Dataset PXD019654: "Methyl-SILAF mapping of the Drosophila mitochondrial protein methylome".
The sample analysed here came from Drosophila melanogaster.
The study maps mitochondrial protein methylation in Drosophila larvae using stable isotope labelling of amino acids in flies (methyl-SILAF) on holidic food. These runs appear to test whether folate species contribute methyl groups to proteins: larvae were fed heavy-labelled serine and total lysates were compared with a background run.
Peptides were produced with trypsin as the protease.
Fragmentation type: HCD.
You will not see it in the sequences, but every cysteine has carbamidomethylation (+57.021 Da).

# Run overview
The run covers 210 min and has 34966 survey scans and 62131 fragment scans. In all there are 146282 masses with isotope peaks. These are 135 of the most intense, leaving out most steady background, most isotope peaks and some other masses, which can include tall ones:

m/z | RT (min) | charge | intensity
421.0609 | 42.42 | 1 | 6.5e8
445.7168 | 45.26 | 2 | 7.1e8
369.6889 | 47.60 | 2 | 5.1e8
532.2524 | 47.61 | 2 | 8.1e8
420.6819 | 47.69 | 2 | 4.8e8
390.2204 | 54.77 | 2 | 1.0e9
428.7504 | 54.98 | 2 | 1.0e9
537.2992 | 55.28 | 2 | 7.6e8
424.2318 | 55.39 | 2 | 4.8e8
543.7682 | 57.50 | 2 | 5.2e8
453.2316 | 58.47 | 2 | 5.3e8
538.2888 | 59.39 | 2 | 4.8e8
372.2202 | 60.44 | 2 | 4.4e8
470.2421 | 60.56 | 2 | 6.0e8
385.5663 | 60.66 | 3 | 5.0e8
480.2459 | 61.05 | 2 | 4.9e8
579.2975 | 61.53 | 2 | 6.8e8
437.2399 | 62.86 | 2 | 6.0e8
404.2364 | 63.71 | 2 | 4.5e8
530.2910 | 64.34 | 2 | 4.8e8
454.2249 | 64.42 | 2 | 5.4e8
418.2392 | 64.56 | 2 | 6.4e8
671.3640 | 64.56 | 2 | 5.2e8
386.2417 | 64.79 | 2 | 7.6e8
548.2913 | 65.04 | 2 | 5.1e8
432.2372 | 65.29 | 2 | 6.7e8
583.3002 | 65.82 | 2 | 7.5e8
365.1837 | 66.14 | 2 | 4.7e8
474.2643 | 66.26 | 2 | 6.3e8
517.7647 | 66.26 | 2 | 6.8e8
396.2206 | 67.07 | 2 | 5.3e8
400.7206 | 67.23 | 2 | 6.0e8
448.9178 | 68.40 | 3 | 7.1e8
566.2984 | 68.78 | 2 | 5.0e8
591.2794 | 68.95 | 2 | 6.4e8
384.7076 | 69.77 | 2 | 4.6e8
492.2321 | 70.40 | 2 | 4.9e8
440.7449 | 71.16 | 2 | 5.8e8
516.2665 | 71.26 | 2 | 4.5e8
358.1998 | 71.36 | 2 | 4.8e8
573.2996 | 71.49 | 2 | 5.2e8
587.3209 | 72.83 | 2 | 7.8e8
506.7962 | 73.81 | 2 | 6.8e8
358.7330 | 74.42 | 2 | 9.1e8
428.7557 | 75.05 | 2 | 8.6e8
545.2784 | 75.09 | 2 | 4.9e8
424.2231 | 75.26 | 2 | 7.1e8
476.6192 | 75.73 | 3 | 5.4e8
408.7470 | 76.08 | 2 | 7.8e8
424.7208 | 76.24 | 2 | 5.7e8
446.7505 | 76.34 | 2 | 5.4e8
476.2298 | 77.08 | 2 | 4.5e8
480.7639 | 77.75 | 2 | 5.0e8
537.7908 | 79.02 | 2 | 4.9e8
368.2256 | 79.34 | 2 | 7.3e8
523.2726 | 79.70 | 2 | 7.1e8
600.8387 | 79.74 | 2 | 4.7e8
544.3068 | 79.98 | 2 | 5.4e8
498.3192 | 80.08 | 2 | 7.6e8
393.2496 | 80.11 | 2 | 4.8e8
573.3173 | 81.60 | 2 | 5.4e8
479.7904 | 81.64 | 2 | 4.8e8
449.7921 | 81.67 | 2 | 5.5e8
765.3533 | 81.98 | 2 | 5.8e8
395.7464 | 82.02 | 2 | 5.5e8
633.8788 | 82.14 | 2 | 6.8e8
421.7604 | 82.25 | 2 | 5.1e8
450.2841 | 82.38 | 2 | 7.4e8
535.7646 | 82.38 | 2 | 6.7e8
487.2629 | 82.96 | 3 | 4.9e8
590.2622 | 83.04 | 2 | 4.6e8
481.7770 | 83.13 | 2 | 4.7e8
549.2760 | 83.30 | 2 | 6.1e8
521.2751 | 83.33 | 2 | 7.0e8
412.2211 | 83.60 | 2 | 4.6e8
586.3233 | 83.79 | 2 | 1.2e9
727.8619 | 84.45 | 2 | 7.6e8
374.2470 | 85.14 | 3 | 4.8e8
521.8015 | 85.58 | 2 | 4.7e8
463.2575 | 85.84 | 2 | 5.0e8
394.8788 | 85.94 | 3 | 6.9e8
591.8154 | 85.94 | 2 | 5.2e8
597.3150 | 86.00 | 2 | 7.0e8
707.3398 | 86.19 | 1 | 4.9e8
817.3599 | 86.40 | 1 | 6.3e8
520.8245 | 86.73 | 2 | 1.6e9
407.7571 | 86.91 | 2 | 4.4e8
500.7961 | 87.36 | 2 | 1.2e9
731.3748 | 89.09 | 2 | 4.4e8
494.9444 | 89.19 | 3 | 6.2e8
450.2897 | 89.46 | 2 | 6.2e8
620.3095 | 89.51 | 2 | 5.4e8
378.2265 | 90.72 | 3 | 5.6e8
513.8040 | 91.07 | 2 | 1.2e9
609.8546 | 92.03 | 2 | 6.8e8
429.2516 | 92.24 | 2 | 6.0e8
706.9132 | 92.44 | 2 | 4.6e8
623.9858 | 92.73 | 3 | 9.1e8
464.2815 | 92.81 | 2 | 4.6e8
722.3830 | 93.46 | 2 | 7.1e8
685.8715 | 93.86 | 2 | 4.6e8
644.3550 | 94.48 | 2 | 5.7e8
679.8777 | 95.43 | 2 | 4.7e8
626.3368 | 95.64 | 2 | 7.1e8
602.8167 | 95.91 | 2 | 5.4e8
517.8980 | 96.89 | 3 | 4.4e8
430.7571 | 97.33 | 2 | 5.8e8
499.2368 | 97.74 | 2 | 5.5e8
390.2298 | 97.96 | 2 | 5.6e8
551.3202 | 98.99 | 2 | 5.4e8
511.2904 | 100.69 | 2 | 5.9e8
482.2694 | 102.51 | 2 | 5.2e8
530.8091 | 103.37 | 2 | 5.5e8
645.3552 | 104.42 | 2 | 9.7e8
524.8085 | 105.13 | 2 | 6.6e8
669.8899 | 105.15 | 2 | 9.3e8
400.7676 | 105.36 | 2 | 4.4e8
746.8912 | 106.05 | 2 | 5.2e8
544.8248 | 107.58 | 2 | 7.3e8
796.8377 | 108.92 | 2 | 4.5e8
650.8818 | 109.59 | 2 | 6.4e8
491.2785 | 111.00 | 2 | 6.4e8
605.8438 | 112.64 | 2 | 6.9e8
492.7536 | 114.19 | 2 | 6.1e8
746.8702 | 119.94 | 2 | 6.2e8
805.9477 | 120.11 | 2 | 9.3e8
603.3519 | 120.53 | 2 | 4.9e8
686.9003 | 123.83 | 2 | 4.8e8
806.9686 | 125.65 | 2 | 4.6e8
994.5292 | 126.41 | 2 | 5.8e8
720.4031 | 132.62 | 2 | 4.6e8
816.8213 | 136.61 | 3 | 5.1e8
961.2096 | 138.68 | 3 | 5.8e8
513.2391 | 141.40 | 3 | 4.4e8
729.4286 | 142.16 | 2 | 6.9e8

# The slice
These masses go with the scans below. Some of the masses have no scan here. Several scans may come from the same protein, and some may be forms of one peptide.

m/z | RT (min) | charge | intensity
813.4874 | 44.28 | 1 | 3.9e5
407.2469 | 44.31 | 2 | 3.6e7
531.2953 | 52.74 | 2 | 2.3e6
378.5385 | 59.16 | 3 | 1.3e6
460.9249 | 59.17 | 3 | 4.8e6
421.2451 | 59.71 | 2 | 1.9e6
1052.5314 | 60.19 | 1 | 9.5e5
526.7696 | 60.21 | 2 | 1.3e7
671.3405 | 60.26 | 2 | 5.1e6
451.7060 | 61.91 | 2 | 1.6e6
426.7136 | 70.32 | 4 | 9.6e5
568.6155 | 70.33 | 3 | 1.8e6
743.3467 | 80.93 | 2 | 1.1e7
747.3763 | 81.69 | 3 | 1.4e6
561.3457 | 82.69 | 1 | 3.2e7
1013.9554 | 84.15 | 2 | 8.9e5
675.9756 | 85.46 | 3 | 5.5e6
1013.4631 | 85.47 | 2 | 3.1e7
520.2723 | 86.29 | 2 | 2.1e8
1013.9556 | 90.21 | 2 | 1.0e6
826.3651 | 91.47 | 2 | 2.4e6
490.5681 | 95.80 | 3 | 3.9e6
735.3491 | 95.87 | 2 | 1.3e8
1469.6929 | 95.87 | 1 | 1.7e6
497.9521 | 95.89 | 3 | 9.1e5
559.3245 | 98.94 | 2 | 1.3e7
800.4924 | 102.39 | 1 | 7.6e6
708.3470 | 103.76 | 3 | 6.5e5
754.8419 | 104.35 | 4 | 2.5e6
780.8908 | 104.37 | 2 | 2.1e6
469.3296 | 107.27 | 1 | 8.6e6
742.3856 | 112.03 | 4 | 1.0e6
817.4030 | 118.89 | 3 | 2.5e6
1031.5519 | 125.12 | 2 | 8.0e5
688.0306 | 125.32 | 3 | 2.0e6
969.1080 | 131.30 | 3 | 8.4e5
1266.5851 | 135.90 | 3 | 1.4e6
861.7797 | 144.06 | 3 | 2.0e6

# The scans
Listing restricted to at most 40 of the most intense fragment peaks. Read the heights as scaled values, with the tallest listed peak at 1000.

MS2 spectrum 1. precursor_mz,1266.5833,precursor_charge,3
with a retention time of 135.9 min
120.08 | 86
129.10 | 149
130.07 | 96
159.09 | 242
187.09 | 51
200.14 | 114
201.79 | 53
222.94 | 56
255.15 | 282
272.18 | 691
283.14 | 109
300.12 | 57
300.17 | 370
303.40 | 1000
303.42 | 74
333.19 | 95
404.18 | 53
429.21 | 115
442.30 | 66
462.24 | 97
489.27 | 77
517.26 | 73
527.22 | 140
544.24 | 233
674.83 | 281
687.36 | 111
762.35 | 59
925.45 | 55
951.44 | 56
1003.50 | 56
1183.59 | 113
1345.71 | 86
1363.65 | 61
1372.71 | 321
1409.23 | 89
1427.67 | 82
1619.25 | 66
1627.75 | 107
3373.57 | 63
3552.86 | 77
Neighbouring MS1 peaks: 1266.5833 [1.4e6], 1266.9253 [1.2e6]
Best hit: WLEDPDSTETEEFVNAQN[Deamidated]SISRPFLENGEEWK (55%); WLEDPDSTETEEFVN[Deamidated]AQNSISRPFLENGEEWK (15%); WLEDPDSTETEEFVNAQ[Deamidated]NSISRPFLENGEEWK (10%); WLEDPDSTETEEFVNAQNSISRPFLEN[Deamidated]GEEWK (5%); something unlisted (15%)
Localization is not certain.
From: Prolyl endopeptidase (Dmel\CG5355, Q9VKW5)
Ion assignments, taking the likeliest candidate: 120.08 is imm F, 129.10 is y1-18, 159.09 is imm W, 272.18 is a2, 300.12 is int(PDS), 300.17 is b2, 333.19 is y2, 429.21 is b3, 462.24 is y3, 544.24 is b4, 762.35 is y6, 1003.50 is y17^2, 1183.59 is y20^2, 1427.67 is y24^2, 1619.25 is y28-17^2, 1627.75 is y28^2

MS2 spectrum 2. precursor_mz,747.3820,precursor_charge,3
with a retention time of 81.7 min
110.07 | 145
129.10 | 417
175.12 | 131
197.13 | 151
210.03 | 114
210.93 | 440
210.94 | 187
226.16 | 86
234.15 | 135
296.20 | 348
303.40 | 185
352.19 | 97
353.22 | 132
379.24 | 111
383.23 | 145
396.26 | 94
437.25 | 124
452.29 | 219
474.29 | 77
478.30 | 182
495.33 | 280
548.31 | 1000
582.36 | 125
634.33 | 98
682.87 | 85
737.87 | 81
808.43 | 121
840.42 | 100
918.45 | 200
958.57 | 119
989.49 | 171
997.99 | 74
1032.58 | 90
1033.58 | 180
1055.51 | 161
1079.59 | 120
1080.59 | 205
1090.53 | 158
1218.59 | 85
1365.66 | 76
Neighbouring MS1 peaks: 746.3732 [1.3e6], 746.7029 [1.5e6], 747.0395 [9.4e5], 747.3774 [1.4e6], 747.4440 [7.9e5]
Best hit: KDESVAEDFHGTQIKDVYR isolated at M+3 (60%); something unlisted (40%)
From: Prolyl endopeptidase (Dmel\CG5355, Q9VKW5), if the peptide is right
Ion assignments: 110.07 is imm H, 175.12 is y1, 437.25 is y3, 1079.59 is y9, 1080.59 is y9 iso1

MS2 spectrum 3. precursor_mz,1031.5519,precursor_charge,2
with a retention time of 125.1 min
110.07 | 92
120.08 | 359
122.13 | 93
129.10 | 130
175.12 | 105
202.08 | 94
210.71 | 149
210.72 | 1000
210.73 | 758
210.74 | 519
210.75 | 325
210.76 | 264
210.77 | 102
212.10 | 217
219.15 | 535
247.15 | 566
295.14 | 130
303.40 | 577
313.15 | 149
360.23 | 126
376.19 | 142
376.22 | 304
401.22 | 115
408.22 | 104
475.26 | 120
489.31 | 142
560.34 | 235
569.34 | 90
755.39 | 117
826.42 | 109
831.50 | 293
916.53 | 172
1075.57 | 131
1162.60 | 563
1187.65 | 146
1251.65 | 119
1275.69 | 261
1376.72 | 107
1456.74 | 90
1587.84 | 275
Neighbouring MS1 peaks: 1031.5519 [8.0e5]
Best hit: VFLDPNTLSEDGTIALTQK (90%)
From: Prolyl endopeptidase (Dmel\CG5355, Q9VKW5)
Ion assignments: 120.08 is imm F, 129.10 is y1-18, 212.10 is int(PN), 219.15 is a2, 247.15 is b2, 295.14 is int(PNT-18), 313.15 is int(PNT), 360.23 is b3, 376.19 is int(FLD), 376.22 is y3, 475.26 is b4, 489.31 is y4, 560.34 is y5, 831.50 is y8, 1075.57 is y10, 1162.60 is y11, 1275.69 is y12, 1376.72 is y13, 1587.84 is y15

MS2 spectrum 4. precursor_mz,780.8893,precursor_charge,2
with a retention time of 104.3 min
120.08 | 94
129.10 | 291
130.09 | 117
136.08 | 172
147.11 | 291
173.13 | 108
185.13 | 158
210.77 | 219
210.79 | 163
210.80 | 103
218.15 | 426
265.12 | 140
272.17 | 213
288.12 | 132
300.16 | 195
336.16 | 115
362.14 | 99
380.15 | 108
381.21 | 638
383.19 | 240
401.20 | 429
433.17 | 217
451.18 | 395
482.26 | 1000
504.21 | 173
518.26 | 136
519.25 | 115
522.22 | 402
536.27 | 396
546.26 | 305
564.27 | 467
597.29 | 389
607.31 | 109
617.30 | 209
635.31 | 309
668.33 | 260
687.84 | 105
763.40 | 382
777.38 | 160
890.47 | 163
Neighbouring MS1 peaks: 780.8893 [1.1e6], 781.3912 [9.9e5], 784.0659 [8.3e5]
Best hit: REDYAVEQIFYK (60%); something unlisted (40%)
From: Prolyl endopeptidase (Dmel\CG5355, Q9VKW5), if the peptide is right
Ion assignments: 120.08 is imm F, 129.10 is y1-18, 130.09 is y1-17, 136.08 is imm Y, 147.11 is y1, 617.30 is b10-18^2

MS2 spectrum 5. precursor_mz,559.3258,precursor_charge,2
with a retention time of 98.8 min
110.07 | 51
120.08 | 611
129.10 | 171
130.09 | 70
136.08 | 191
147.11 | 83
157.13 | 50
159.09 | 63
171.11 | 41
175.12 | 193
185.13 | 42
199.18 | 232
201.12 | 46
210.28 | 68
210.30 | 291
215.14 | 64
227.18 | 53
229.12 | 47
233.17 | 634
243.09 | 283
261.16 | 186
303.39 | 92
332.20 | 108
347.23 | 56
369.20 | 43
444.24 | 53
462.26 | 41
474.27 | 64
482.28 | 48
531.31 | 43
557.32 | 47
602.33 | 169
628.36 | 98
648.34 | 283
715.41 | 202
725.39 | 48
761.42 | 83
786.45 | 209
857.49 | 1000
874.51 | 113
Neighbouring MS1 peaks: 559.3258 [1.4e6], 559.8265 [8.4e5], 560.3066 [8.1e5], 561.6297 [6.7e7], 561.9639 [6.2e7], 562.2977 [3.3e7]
Best hit: FIAALQEAVR (99%)
From: Prolyl endopeptidase (Dmel\CG5355, Q9VKW5)
Ion assignments: 120.08 is imm F, 157.13 is int(IA-28), 171.11 is int(AV), 175.12 is y1, 185.13 is int(IA), 233.17 is a2, 261.16 is b2, 332.20 is b3, 474.27 is y4, 602.33 is y5, 715.41 is y6, 786.45 is y7, 857.49 is y8

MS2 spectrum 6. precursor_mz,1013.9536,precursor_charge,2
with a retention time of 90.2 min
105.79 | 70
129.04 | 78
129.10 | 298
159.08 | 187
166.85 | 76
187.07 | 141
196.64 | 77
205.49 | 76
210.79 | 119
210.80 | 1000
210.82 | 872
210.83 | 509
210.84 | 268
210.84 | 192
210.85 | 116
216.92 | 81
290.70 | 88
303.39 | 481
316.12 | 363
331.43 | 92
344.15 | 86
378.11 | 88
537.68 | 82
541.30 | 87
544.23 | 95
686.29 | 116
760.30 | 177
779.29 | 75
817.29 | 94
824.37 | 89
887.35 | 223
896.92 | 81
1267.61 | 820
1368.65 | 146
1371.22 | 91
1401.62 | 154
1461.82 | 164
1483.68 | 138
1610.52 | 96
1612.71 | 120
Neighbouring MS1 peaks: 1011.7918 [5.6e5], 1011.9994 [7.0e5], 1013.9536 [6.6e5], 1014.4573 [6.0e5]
Best hit: N[Deamidated]AEVEDTPALVNSSCYEK (85%); something unlisted (15%)
From: Glycine cleavage system H protein, mitochondrial (ppl, Q9U616)
Ion assignments: 129.10 is y1-18, 159.08 is a2, 187.07 is b2, 316.12 is b3, 344.15 is int(VED), 544.23 is b5, 686.29 is y5, 760.30 is b7, 887.35 is y7, 1267.61 is y11, 1368.65 is y12, 1483.68 is y13, 1612.71 is y14

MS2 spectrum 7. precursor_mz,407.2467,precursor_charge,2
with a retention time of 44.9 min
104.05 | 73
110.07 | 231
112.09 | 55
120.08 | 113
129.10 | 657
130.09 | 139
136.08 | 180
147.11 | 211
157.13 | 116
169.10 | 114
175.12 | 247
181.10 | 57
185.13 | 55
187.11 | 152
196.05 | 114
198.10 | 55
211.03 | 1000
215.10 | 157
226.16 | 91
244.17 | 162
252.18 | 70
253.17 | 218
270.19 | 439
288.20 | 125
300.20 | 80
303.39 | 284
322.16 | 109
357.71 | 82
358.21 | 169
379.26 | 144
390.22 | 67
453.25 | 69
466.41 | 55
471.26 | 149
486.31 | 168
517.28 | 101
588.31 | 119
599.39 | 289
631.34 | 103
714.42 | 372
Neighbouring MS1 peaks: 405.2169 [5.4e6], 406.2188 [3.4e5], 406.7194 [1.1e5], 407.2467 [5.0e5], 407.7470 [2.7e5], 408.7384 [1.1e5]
Best hit: VDLKNPK (99%)
From: Glycine cleavage system H protein, mitochondrial (ppl, Q9U616)
Ion assignments: 129.10 is y1-18, 130.09 is y1-17, 147.11 is y1, 187.11 is a2, 215.10 is b2, 226.16 is y2-18, 244.17 is y2, 300.20 is y5^2, 357.71 is y6^2, 358.21 is y3, 471.26 is int(DLKN), 486.31 is y4, 599.39 is y5, 714.42 is y6

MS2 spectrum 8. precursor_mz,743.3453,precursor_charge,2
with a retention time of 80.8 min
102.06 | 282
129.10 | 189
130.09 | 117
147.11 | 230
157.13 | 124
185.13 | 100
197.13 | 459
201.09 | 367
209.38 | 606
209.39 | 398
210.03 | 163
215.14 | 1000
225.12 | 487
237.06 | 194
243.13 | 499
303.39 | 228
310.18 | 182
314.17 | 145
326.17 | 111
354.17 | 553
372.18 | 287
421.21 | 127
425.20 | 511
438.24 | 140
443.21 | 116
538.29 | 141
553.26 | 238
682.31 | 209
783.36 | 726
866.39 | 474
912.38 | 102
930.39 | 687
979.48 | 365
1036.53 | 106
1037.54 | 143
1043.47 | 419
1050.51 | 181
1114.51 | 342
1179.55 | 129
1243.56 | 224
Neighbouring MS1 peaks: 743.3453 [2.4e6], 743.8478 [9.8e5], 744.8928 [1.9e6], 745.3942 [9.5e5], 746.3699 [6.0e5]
Best hit: ELEALM[Oxidation]TEDQYK (99%)
From: Glycine cleavage system H protein, mitochondrial (ppl, Q9U616)
Ion assignments: 102.06 is a1, 129.10 is y1-18, 130.09 is y1-17, 147.11 is y1, 157.13 is int(AL-28), 185.13 is int(AL), 201.09 is int(EA), 215.14 is a2, 225.12 is b2-18, 243.13 is b2, 310.18 is y2, 314.17 is int(LEA), 354.17 is b3-18, 372.18 is b3, 421.21 is y3-17, 425.20 is b4-18, 438.24 is y3, 443.21 is b4, 538.29 is b5-18, 553.26 is y4, 682.31 is y5, 783.36 is y6, 866.39 is y7-64, 912.38 is y7-18, 930.39 is y7, 979.48 is y8-64, 1043.47 is y8, 1050.51 is y9-64, 1114.51 is y9, 1179.55 is y10-64, 1243.56 is y10

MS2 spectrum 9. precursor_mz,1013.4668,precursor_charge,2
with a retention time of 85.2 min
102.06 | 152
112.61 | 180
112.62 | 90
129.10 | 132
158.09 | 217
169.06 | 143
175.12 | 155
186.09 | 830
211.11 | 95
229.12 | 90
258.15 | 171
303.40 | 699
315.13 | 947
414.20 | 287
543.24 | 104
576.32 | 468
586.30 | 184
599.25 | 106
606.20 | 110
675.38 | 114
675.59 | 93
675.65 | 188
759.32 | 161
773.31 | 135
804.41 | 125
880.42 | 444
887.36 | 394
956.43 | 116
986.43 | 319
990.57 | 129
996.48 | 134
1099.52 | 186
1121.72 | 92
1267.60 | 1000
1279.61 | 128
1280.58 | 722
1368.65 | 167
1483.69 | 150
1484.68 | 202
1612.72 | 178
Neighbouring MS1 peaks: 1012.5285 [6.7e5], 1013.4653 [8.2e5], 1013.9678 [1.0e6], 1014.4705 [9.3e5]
Against scan 6, this peptide measures about 0.97 Da lighter. Recurring here: scan 6's y7, y11, y12, y13 and y14. Moved by the same mass: scan 6's b5 to 543.24, b7 to 759.32.
Best hit: NAEVEDTPALVNSSCYEK (99%)
From: Glycine cleavage system H protein, mitochondrial (ppl, Q9U616)
Ion assignments: 102.06 is imm E, 129.10 is y1-18, 158.09 is a2, 169.06 is b2-17, 186.09 is b2, 211.11 is int(EV-18), 229.12 is int(EV), 258.15 is y2-18, 315.13 is b3, 414.20 is b4, 543.24 is b5, 599.25 is y4, 759.32 is b7, 773.31 is y6, 887.36 is y7, 956.43 is y17^2, 986.43 is y8, 1099.52 is y9, 1267.60 is y11, 1368.65 is y12, 1483.69 is y13, 1612.72 is y14

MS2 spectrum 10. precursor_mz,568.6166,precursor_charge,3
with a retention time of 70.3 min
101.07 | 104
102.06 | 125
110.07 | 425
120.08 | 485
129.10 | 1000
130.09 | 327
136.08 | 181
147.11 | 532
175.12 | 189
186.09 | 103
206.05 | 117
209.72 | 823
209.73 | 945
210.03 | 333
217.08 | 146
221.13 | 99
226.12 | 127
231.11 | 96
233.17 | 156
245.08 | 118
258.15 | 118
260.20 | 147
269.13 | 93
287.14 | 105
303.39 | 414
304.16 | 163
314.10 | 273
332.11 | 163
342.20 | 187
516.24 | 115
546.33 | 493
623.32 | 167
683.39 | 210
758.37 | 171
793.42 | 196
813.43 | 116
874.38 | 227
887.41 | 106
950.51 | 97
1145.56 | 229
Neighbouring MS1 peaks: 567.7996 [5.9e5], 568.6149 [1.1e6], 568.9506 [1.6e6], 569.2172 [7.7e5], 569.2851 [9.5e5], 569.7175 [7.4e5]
Best hit: KDESVAEDFHGTQIK (90%)
From: Prolyl endopeptidase (Dmel\CG5355, Q9VKW5)
Ion assignments: 101.07 is imm Q, 102.06 is imm E, 110.07 is imm H, 120.08 is imm F, 129.10 is y1-18, 130.09 is y1-17, 147.11 is y1, 226.12 is b2-18, 258.15 is int(SVA), 260.20 is y2, 269.13 is int(GTQ-18), 287.14 is int(GTQ), 314.10 is int(DES-18), 332.11 is int(DES), 342.20 is y6^2, 546.33 is y5, 683.39 is y6, 813.43 is y7-17, 874.38 is b8, 1145.56 is y10

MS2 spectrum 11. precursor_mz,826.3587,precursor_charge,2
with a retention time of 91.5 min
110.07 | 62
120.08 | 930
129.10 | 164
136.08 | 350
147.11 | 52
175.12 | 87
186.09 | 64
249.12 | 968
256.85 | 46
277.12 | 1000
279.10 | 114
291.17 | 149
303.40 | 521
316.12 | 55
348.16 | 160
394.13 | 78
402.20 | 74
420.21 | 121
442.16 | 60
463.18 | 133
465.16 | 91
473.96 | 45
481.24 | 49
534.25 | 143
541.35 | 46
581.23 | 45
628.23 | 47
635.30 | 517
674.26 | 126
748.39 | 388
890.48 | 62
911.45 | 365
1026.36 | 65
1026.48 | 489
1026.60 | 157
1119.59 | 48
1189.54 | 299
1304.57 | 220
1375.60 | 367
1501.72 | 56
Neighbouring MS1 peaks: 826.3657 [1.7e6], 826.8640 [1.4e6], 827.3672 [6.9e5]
Best hit: FEADYDYITNEGSK (90%)
From: Prolyl endopeptidase (Dmel\CG5355, Q9VKW5)
Ion assignments: 120.08 is imm F, 129.10 is y1-18, 136.08 is imm Y, 147.11 is y1, 249.12 is a2, 277.12 is b2, 279.10 is int(DY), 291.17 is y3, 316.12 is int(EAD), 348.16 is b3, 394.13 is int(DYD), 402.20 is y4-18, 420.21 is y4, 442.16 is int(YDY), 463.18 is b4, 465.16 is int(ADYD), 534.25 is y5, 635.30 is y6, 748.39 is y7, 911.45 is y8, 1026.48 is y9, 1189.54 is y10, 1304.57 is y11, 1375.60 is y12

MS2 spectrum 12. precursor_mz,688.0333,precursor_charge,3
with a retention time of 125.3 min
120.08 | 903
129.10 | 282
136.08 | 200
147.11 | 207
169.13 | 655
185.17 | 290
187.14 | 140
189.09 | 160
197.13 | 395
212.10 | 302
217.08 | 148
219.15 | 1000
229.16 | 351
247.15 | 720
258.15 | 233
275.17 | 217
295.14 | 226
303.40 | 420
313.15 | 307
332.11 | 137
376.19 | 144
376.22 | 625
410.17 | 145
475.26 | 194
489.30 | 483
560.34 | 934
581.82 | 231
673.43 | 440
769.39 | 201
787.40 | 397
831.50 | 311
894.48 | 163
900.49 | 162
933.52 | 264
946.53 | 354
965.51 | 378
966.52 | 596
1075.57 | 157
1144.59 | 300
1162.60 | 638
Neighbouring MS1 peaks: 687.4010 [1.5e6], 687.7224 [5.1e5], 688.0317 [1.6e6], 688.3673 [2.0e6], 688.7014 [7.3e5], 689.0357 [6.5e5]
The same neutral mass as scan 3, in a different charge state and at about the same time. Recurring here: that scan's b2, b4, y3, y4, y5, y8, y10 and y11.
Best hit: VFLDPNTLSEDGTIALTQK (99%)
From: Prolyl endopeptidase (Dmel\CG5355, Q9VKW5)
Ion assignments: 120.08 is imm F, 129.10 is y1-18, 147.11 is y1, 189.09 is int(SE-28), 212.10 is int(PN), 217.08 is int(SE), 219.15 is a2, 247.15 is b2, 258.15 is y2-17, 275.17 is y2, 295.14 is int(PNT-18), 313.15 is int(PNT), 332.11 is int(SED), 376.19 is int(FLD), 376.22 is y3, 475.26 is b4, 489.30 is y4, 560.34 is y5, 673.43 is y6, 769.39 is b7-18, 787.40 is b7, 831.50 is y8, 900.49 is b8, 946.53 is y9, 1075.57 is y10, 1144.59 is y11-18, 1162.60 is y11

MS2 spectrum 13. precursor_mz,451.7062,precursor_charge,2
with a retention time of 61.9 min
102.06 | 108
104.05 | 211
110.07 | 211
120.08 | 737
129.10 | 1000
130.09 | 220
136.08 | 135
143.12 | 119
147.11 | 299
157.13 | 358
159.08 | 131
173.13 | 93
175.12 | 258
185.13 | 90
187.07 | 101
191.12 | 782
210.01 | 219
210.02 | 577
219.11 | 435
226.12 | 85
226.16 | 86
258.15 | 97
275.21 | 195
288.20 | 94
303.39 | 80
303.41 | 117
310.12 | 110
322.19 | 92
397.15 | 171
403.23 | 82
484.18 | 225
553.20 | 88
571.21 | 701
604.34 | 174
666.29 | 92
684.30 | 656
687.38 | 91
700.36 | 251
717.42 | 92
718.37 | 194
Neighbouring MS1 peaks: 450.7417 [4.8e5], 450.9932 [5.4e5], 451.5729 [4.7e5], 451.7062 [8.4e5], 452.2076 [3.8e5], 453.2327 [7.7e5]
Best hit: AFLSSSGD[Dehydrated]H (80%); something unlisted (20%)
From: Glycine cleavage system H protein, mitochondrial (ppl, Q9U616), if the peptide is right
Ion assignments: 110.07 is imm H, 120.08 is imm F, 191.12 is a2, 219.11 is b2, 310.12 is y3, 397.15 is y4, 484.18 is y5, 553.20 is y6-18, 571.21 is y6, 666.29 is y7-18, 684.30 is y7

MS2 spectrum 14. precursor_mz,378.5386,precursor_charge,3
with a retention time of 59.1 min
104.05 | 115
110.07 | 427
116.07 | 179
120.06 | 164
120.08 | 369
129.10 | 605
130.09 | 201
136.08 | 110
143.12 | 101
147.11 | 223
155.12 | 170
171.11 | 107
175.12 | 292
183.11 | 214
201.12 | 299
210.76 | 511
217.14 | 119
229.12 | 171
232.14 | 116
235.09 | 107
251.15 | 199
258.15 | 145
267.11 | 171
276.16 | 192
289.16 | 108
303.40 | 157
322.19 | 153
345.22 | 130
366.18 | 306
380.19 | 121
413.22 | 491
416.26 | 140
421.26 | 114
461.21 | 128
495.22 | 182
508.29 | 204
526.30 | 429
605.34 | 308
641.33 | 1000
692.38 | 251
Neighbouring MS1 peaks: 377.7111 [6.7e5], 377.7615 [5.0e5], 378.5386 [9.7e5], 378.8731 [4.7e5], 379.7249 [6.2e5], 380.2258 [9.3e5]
Best hit: TPDKSPSVFR (99%)
From: Prolyl endopeptidase (Dmel\CG5355, Q9VKW5)
Ion assignments: 120.08 is imm F, 171.11 is a2, 175.12 is y1, 322.19 is y2, 421.26 is y3, 508.29 is y4, 605.34 is y5, 692.38 is y6

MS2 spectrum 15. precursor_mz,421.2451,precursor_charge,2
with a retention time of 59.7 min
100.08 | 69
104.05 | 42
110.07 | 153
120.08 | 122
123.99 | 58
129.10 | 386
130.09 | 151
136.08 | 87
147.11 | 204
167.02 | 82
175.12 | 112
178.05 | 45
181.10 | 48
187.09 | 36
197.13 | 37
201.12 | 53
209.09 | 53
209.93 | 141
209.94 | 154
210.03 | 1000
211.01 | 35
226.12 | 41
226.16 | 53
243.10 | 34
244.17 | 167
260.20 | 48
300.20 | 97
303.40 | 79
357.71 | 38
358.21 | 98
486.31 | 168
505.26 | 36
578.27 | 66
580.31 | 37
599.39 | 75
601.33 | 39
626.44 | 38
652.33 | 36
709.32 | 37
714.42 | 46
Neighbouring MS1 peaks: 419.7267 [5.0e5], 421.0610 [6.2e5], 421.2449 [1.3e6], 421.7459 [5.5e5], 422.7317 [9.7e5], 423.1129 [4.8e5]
Compared with scan 7, the neutral mass is about 28.00 Da heavier. The peaks in common include that scan's y1, y2, y3, y4, y5, y5^2, y6 and y6^2. Shifted by that mass: scan 7's b2 to 243.10.
Best hit: [Formyl]-VDLKNPK (90%)
From: Glycine cleavage system H protein, mitochondrial (ppl, Q9U616)
Ion assignments: 100.08 is a1, 129.10 is y1-18, 130.09 is y1-17, 147.11 is y1, 226.16 is y2-18, 243.10 is b2, 244.17 is y2, 300.20 is y5^2, 357.71 is y6^2, 358.21 is y3, 486.31 is y4, 580.31 is b5-18, 599.39 is y5, 714.42 is y6

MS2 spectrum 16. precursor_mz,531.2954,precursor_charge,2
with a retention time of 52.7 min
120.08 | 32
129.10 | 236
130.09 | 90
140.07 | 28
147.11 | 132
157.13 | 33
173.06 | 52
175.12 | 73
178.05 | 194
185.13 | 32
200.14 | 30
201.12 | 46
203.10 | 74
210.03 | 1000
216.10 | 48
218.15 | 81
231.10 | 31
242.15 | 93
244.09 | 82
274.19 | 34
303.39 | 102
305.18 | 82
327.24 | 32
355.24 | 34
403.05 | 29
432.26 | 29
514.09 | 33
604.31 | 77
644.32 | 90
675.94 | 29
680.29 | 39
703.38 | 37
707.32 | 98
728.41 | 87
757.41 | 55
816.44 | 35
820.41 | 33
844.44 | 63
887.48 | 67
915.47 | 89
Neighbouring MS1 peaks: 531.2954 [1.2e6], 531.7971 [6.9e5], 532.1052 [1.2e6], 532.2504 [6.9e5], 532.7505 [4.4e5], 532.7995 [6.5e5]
Best hit: RAMPSTLSAK (85%); something unlisted (15%)
From: Prolyl endopeptidase (Dmel\CG5355, Q9VKW5)
Ion assignments: 129.10 is y1-18, 130.09 is y1-17, 147.11 is y1, 200.14 is y2-18, 201.12 is y2-17, 218.15 is y2, 305.18 is y3, 644.32 is b6, 757.41 is b7, 816.44 is a8, 844.44 is b8, 887.48 is a9, 915.47 is b9

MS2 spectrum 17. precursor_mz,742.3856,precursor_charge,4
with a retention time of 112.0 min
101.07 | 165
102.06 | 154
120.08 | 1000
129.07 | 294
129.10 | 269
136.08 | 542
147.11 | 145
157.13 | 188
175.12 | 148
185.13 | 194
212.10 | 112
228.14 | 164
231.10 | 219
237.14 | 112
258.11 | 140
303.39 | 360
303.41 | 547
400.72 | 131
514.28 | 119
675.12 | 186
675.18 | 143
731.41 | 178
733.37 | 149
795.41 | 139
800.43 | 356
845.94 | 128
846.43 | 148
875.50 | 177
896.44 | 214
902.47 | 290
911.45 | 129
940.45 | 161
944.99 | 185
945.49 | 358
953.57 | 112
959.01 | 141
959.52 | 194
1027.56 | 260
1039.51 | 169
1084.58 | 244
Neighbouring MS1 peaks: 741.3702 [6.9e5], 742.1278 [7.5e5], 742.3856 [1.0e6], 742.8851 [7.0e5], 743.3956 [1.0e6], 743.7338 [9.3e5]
Best hit: GAETEYPSTLILTADHDDRVSPLHSLK isolated at M+1 (90%)
From: Prolyl endopeptidase (Dmel\CG5355, Q9VKW5)
Ion assignments: 101.07 is a2, 102.06 is imm E, 129.07 is b2, 129.10 is y1-18, 136.08 is imm Y, 147.11 is y1, 258.11 is b3, 795.41 is y14^2, 845.94 is y15^2, 846.43 is y15^2 iso1, 902.47 is y16^2, 959.01 is y17^2, 959.52 is y17^2 iso1

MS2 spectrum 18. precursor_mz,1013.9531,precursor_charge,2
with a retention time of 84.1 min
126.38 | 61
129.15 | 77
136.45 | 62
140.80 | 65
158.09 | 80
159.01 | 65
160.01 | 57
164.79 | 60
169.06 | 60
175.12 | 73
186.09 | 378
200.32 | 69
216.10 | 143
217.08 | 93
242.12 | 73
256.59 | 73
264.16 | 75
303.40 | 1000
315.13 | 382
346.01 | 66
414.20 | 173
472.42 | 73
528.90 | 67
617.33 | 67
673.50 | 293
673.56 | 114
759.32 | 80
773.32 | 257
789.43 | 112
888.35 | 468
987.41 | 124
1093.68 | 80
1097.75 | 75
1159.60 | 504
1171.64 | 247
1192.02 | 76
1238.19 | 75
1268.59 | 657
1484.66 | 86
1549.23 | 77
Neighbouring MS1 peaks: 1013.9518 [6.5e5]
Relative to scan 9, the neutral mass is about 0.97 Da heavier. The peaks in common include scan 9's b2, b3, b4, b7 and y6. Shifted by that mass: that scan's y7 to 888.35, y8 to 987.41, y11 to 1268.59, y13 to 1484.66.
Best hit: NAEVEDTPALVN[Deamidated]SSCYEK (90%)
From: Glycine cleavage system H protein, mitochondrial (ppl, Q9U616)
Ion assignments: 158.09 is a2, 169.06 is b2-17, 186.09 is b2, 217.08 is int(DT), 315.13 is b3, 414.20 is b4, 759.32 is b7, 773.32 is y6, 888.35 is y7, 987.41 is y8, 1268.59 is y11, 1484.66 is y13

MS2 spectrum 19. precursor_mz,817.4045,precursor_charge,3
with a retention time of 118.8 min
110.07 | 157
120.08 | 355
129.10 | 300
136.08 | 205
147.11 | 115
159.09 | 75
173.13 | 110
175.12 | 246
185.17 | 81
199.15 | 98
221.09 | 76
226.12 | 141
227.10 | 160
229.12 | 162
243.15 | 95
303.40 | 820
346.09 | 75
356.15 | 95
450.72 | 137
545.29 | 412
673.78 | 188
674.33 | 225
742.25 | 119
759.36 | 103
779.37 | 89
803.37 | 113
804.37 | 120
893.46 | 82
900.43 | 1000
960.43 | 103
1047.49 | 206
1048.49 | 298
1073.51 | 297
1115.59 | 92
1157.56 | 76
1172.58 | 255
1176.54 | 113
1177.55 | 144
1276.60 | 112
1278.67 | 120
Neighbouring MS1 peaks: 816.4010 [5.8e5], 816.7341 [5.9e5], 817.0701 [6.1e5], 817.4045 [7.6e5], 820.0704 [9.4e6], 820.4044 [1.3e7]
Best hit: VGESQDKDTLVVEFPEEPSWR isolated at M+3 (98%)
From: Prolyl endopeptidase (Dmel\CG5355, Q9VKW5)
Ion assignments: 120.08 is imm F, 129.10 is a2, 159.09 is imm W, 175.12 is y1, 199.15 is int(VV), 227.10 is int(PE), 229.12 is int(VE), 356.15 is int(PEE), 450.72 is y7^2, 545.29 is y4, 674.33 is y5, 803.37 is y6, 804.37 is y6 iso1, 900.43 is y7, 960.43 is b9, 1047.49 is y8, 1048.49 is y8 iso1, 1073.51 is b10, 1172.58 is b11, 1176.54 is y9, 1177.55 is y9 iso1

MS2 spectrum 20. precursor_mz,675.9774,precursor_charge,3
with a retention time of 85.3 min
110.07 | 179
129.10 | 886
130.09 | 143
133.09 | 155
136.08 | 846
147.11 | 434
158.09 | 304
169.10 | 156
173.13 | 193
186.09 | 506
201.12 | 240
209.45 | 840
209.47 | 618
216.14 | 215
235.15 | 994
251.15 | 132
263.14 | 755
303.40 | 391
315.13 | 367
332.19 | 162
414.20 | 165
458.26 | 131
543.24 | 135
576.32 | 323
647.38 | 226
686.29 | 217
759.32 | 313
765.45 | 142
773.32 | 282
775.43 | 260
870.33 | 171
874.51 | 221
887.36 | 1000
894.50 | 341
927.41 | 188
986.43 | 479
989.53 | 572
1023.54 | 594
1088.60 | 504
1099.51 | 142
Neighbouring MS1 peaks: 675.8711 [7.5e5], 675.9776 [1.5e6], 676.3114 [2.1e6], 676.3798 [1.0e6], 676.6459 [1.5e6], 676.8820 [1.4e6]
The same neutral mass as scan 9, in a different charge state and at about the same time. Shared peaks include that scan's b3, b4, b5, b7, y6, y7, y8 and y9.
Best hit: NAEVEDTPALVNSSCYEK (99%)
From: Glycine cleavage system H protein, mitochondrial (ppl, Q9U616)
Ion assignments: 129.10 is y1-18, 130.09 is y1-17, 136.08 is imm Y, 147.11 is y1, 158.09 is a2, 186.09 is b2, 315.13 is b3, 414.20 is b4, 543.24 is b5, 686.29 is y5, 759.32 is b7, 773.32 is y6, 870.33 is y7-17, 887.36 is y7, 927.41 is b9, 986.43 is y8, 1099.51 is y9
Likely interfering peptide: VYVDVQTTINAK (2+, m/z 675.87): 263.14 is b2, 332.19 is y3, 647.38 is y6, 775.43 is y7, 874.51 is y8, 989.53 is y9, 1088.60 is y10

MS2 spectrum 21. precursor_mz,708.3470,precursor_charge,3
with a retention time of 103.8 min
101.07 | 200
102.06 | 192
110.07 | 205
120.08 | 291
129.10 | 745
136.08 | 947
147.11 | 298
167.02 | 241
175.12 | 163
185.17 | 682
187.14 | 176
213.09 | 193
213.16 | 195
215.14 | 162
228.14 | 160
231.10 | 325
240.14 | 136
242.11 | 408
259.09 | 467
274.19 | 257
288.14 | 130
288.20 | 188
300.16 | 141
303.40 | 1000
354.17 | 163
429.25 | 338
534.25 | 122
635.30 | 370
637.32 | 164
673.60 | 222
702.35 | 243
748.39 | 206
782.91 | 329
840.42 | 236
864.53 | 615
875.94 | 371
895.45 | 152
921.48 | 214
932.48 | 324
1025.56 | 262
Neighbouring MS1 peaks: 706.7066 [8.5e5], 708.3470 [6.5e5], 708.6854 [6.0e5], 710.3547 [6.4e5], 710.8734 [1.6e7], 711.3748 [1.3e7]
Best hit: IVEKFEADYDYITNEGSK isolated at M+2 (90%); EELADYKEDVEELREVR isolated at M+1 (5%)
Another sequence also explains some of the peaks.
From: Prolyl endopeptidase (Dmel\CG5355, Q9VKW5)
Ion assignments, taking the likeliest candidate: 102.06 is imm E, 120.08 is imm F, 129.10 is y1-18, 136.08 is imm Y, 147.11 is y1, 185.17 is a2, 213.16 is b2, 534.25 is y5, 635.30 is y6, 748.39 is y7, 932.48 is b8

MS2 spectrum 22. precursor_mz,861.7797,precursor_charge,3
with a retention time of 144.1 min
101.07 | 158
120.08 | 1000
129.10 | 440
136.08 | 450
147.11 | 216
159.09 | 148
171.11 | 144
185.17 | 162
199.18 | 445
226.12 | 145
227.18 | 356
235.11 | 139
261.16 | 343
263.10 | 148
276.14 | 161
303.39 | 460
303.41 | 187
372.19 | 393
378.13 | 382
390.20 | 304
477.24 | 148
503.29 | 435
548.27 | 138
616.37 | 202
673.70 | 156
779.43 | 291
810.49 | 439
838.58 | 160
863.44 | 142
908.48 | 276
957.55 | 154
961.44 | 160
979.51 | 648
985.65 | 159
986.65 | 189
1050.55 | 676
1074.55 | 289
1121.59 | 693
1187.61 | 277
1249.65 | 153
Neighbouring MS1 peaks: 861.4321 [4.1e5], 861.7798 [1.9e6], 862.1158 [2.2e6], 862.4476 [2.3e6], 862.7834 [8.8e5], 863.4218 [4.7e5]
Best hit: LLNKQNVFDDFQAAAEYLIENK (99%)
From: Prolyl endopeptidase (Dmel\CG5355, Q9VKW5)
Ion assignments: 101.07 is imm Q, 120.08 is imm F, 129.10 is y1-18, 136.08 is imm Y, 147.11 is y1, 199.18 is a2, 227.18 is b2, 235.11 is int(FD-28), 261.16 is y2, 263.10 is int(FD), 276.14 is int(FQ), 372.19 is y3-18, 378.13 is int(FDD), 390.20 is y3, 477.24 is int(AEYL), 503.29 is y4, 616.37 is y5, 779.43 is y6, 810.49 is b7, 908.48 is y7, 957.55 is b8, 979.51 is y8, 1050.55 is y9, 1121.59 is y10, 1187.61 is b10, 1249.65 is y11

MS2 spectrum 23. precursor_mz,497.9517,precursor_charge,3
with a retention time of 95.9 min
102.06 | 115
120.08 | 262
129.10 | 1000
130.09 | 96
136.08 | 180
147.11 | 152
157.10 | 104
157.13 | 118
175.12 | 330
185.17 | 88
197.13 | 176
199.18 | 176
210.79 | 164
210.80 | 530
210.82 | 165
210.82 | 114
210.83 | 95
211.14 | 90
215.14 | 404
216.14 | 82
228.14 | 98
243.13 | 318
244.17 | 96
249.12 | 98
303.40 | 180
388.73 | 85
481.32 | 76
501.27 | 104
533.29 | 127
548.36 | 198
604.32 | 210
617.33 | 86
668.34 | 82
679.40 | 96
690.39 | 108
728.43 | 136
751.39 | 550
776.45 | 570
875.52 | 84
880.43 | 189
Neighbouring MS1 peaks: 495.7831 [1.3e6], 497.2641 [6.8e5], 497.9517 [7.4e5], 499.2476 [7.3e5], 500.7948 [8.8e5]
Best hit: SKDGTKVPMFIIR (99%)
From: Prolyl endopeptidase (Dmel\CG5355, Q9VKW5)
Ion assignments: 120.08 is imm F, 175.12 is y1, 216.14 is b2, 388.73 is y6^2, 548.36 is y4, 617.33 is b6, 679.40 is y5, 776.45 is y6, 875.52 is y7

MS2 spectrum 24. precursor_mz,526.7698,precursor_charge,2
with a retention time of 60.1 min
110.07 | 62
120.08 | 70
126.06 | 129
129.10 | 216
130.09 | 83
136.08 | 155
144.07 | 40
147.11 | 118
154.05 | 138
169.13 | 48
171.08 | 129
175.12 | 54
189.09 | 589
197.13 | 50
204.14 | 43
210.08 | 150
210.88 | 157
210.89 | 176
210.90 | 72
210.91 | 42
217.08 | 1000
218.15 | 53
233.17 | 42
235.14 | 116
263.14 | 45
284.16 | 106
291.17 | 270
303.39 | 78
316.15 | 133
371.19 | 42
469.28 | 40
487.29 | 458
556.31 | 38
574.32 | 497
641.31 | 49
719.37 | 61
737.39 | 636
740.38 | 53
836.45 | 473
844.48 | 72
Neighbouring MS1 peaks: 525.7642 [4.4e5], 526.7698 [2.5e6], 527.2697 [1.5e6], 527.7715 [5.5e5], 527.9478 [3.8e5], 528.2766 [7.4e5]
Best hit: SEVYSPVSGK (99%)
From: Glycine cleavage system H protein, mitochondrial (ppl, Q9U616)
Ion assignments: 129.10 is y1-18, 130.09 is y1-17, 136.08 is imm Y, 147.11 is y1, 169.13 is int(PV-28), 189.09 is a2, 197.13 is int(PV), 204.14 is y2, 217.08 is b2, 235.14 is y5-18^2, 263.14 is int(VY), 284.16 is int(SPV), 291.17 is y3, 316.15 is b3, 371.19 is int(SPVS), 469.28 is y5-18, 487.29 is y5, 556.31 is y6-18, 574.32 is y6, 719.37 is y7-18, 737.39 is y7, 836.45 is y8

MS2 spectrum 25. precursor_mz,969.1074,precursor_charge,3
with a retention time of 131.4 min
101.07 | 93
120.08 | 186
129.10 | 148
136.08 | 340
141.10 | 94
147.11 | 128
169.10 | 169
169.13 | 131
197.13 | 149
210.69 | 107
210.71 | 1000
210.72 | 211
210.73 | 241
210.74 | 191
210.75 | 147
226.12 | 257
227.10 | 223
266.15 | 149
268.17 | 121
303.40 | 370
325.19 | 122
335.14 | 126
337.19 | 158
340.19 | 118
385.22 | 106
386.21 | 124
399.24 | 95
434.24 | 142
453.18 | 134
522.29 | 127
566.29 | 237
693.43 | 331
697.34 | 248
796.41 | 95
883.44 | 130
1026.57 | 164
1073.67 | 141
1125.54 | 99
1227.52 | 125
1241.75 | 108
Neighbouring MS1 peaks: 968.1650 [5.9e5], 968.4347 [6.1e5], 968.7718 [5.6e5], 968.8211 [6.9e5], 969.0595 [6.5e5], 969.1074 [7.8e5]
Best hit: YGNYYYYFMNTGLQNQSVMYQQK isolated at M+2 (90%)
From: Prolyl endopeptidase (Dmel\CG5355, Q9VKW5)
Ion assignments: 101.07 is imm Q, 120.08 is imm F, 129.10 is y1-18, 136.08 is imm Y, 147.11 is y1, 335.14 is b3, 385.22 is y3-18, 386.21 is y3-17, 566.29 is y4, 697.34 is y5, 796.41 is y6, 883.44 is y7, 1125.54 is y9

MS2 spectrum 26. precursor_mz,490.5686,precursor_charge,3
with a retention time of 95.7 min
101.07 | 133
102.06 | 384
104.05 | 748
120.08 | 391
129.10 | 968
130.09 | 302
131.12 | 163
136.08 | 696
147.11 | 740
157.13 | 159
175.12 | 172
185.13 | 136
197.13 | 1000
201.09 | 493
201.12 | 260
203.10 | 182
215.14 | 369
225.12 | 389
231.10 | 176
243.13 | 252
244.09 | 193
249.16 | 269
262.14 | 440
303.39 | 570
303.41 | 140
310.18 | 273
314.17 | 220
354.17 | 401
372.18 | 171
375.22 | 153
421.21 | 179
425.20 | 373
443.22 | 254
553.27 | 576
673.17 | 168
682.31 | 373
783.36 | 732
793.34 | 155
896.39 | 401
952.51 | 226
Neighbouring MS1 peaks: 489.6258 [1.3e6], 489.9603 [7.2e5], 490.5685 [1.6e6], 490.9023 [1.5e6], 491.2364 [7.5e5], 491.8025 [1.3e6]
Against scan 8, the neutral mass is about 15.99 Da lighter. The peaks in common include that scan's b2, b3, b4, y1, y2, y4, y5 and y6.
Best hit: ELEALMTEDQYK (99%)
From: Glycine cleavage system H protein, mitochondrial (ppl, Q9U616)
Ion assignments: 101.07 is imm Q, 102.06 is a1, 104.05 is imm M, 129.10 is y1-18, 130.09 is y1-17, 136.08 is imm Y, 147.11 is y1, 157.13 is int(AL-28), 185.13 is int(AL), 201.09 is int(EA), 203.10 is int(TE-28), 215.14 is a2, 225.12 is b2-18, 231.10 is int(TE), 243.13 is b2, 244.09 is int(DQ), 310.18 is y2, 314.17 is int(LEA), 354.17 is b3-18, 372.18 is b3, 421.21 is y3-17, 425.20 is b4-18, 443.22 is b4, 553.27 is y4, 682.31 is y5, 783.36 is y6, 896.39 is y7-18

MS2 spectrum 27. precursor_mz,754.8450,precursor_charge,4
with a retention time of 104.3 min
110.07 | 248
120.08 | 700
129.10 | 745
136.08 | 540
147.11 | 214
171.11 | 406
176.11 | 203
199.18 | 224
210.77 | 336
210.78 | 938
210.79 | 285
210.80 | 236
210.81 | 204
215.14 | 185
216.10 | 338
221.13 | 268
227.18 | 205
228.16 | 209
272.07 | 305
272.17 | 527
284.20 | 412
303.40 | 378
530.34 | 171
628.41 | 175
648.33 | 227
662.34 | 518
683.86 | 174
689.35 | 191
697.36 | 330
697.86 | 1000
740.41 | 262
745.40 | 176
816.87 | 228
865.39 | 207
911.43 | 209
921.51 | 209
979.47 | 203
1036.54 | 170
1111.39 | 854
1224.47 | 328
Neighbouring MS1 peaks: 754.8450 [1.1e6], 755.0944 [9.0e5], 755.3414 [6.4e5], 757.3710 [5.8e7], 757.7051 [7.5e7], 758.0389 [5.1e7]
Best hit: unknown

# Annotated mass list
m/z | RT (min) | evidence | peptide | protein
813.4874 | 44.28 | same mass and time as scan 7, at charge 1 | VDLKNPK | ppl
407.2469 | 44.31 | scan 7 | VDLKNPK | ppl
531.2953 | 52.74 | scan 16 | RAMPSTLSAK | Prolyl endopeptidase (Q9VKW5)
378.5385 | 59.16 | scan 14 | TPDKSPSVFR | Prolyl endopeptidase (Q9VKW5)
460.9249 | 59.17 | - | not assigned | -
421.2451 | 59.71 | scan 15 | [Formyl]-VDLKNPK | ppl
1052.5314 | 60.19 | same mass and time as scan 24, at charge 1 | SEVYSPVSGK | ppl
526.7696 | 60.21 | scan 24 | SEVYSPVSGK | ppl
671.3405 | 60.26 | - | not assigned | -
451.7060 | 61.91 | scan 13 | AFLSSSGD[Dehydrated]H (uncertain) | ppl, if the peptide is right
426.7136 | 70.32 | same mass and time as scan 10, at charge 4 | KDESVAEDFHGTQIK | Prolyl endopeptidase (Q9VKW5)
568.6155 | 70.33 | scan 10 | KDESVAEDFHGTQIK | Prolyl endopeptidase (Q9VKW5)
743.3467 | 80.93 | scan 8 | ELEALM[Oxidation]TEDQYK | ppl
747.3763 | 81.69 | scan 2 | KDESVAEDFHGTQIKDVYR isolated at M+3 (uncertain) | Prolyl endopeptidase (Q9VKW5), if the peptide is right
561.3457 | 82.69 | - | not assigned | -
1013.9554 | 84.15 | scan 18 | NAEVEDTPALVN[Deamidated]SSCYEK | ppl
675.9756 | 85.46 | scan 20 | NAEVEDTPALVNSSCYEK | ppl
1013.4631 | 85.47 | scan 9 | NAEVEDTPALVNSSCYEK | ppl
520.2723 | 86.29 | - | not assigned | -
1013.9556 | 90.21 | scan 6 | N[Deamidated]AEVEDTPALVNSSCYEK | ppl
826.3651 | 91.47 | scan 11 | FEADYDYITNEGSK | Prolyl endopeptidase (Q9VKW5)
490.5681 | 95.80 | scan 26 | ELEALMTEDQYK | ppl
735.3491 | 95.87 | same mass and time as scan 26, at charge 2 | ELEALMTEDQYK | ppl
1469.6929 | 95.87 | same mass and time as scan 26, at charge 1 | ELEALMTEDQYK | ppl
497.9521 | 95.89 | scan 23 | SKDGTKVPMFIIR | Prolyl endopeptidase (Q9VKW5)
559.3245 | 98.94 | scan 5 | FIAALQEAVR | Prolyl endopeptidase (Q9VKW5)
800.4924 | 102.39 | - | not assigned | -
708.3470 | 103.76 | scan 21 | IVEKFEADYDYITNEGSK isolated at M+2 | Prolyl endopeptidase (Q9VKW5)
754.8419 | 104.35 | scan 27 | not assigned | -
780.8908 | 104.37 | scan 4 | REDYAVEQIFYK (uncertain) | Prolyl endopeptidase (Q9VKW5), if the peptide is right
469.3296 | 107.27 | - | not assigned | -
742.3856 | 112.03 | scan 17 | GAETEYPSTLILTADHDDRVSPLHSLK isolated at M+1 | Prolyl endopeptidase (Q9VKW5)
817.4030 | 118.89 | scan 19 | VGESQDKDTLVVEFPEEPSWR isolated at M+3 | Prolyl endopeptidase (Q9VKW5)
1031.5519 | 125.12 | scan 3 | VFLDPNTLSEDGTIALTQK | Prolyl endopeptidase (Q9VKW5)
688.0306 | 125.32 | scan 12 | VFLDPNTLSEDGTIALTQK | Prolyl endopeptidase (Q9VKW5)
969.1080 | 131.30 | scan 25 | YGNYYYYFMNTGLQNQSVMYQQK isolated at M+2 | Prolyl endopeptidase (Q9VKW5)
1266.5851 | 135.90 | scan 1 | WLEDPDSTETEEFVNAQN[Deamidated]SISRPFLENGEEWK (site uncertain) | Prolyl endopeptidase (Q9VKW5)
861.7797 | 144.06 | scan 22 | LLNKQNVFDDFQAAAEYLIENK | Prolyl endopeptidase (Q9VKW5)

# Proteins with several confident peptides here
- Scans 1, 3, 5, 10, 11, 12, 14, 16, 17, 19, 21, 22, 23 and 25: 13 peptides of Prolyl endopeptidase (Dmel\CG5355, Q9VKW5). These scans cover residues 38-47, 55-69, 74-105, 126-148, 158-176, 261-281, 326-343, 458-467, 490-502, 565-586 and 670-706 of its 756 residues. Scans 2 and 4 may belong here too.
- Scans 6, 7, 8, 9, 15, 18, 20, 24 and 26: 4 peptides of Glycine cleavage system H protein, mitochondrial (ppl, Q9U616). These scans cover residues 101-110, 115-132 and 138-156 of its 165 residues. Scan 13 may belong here too.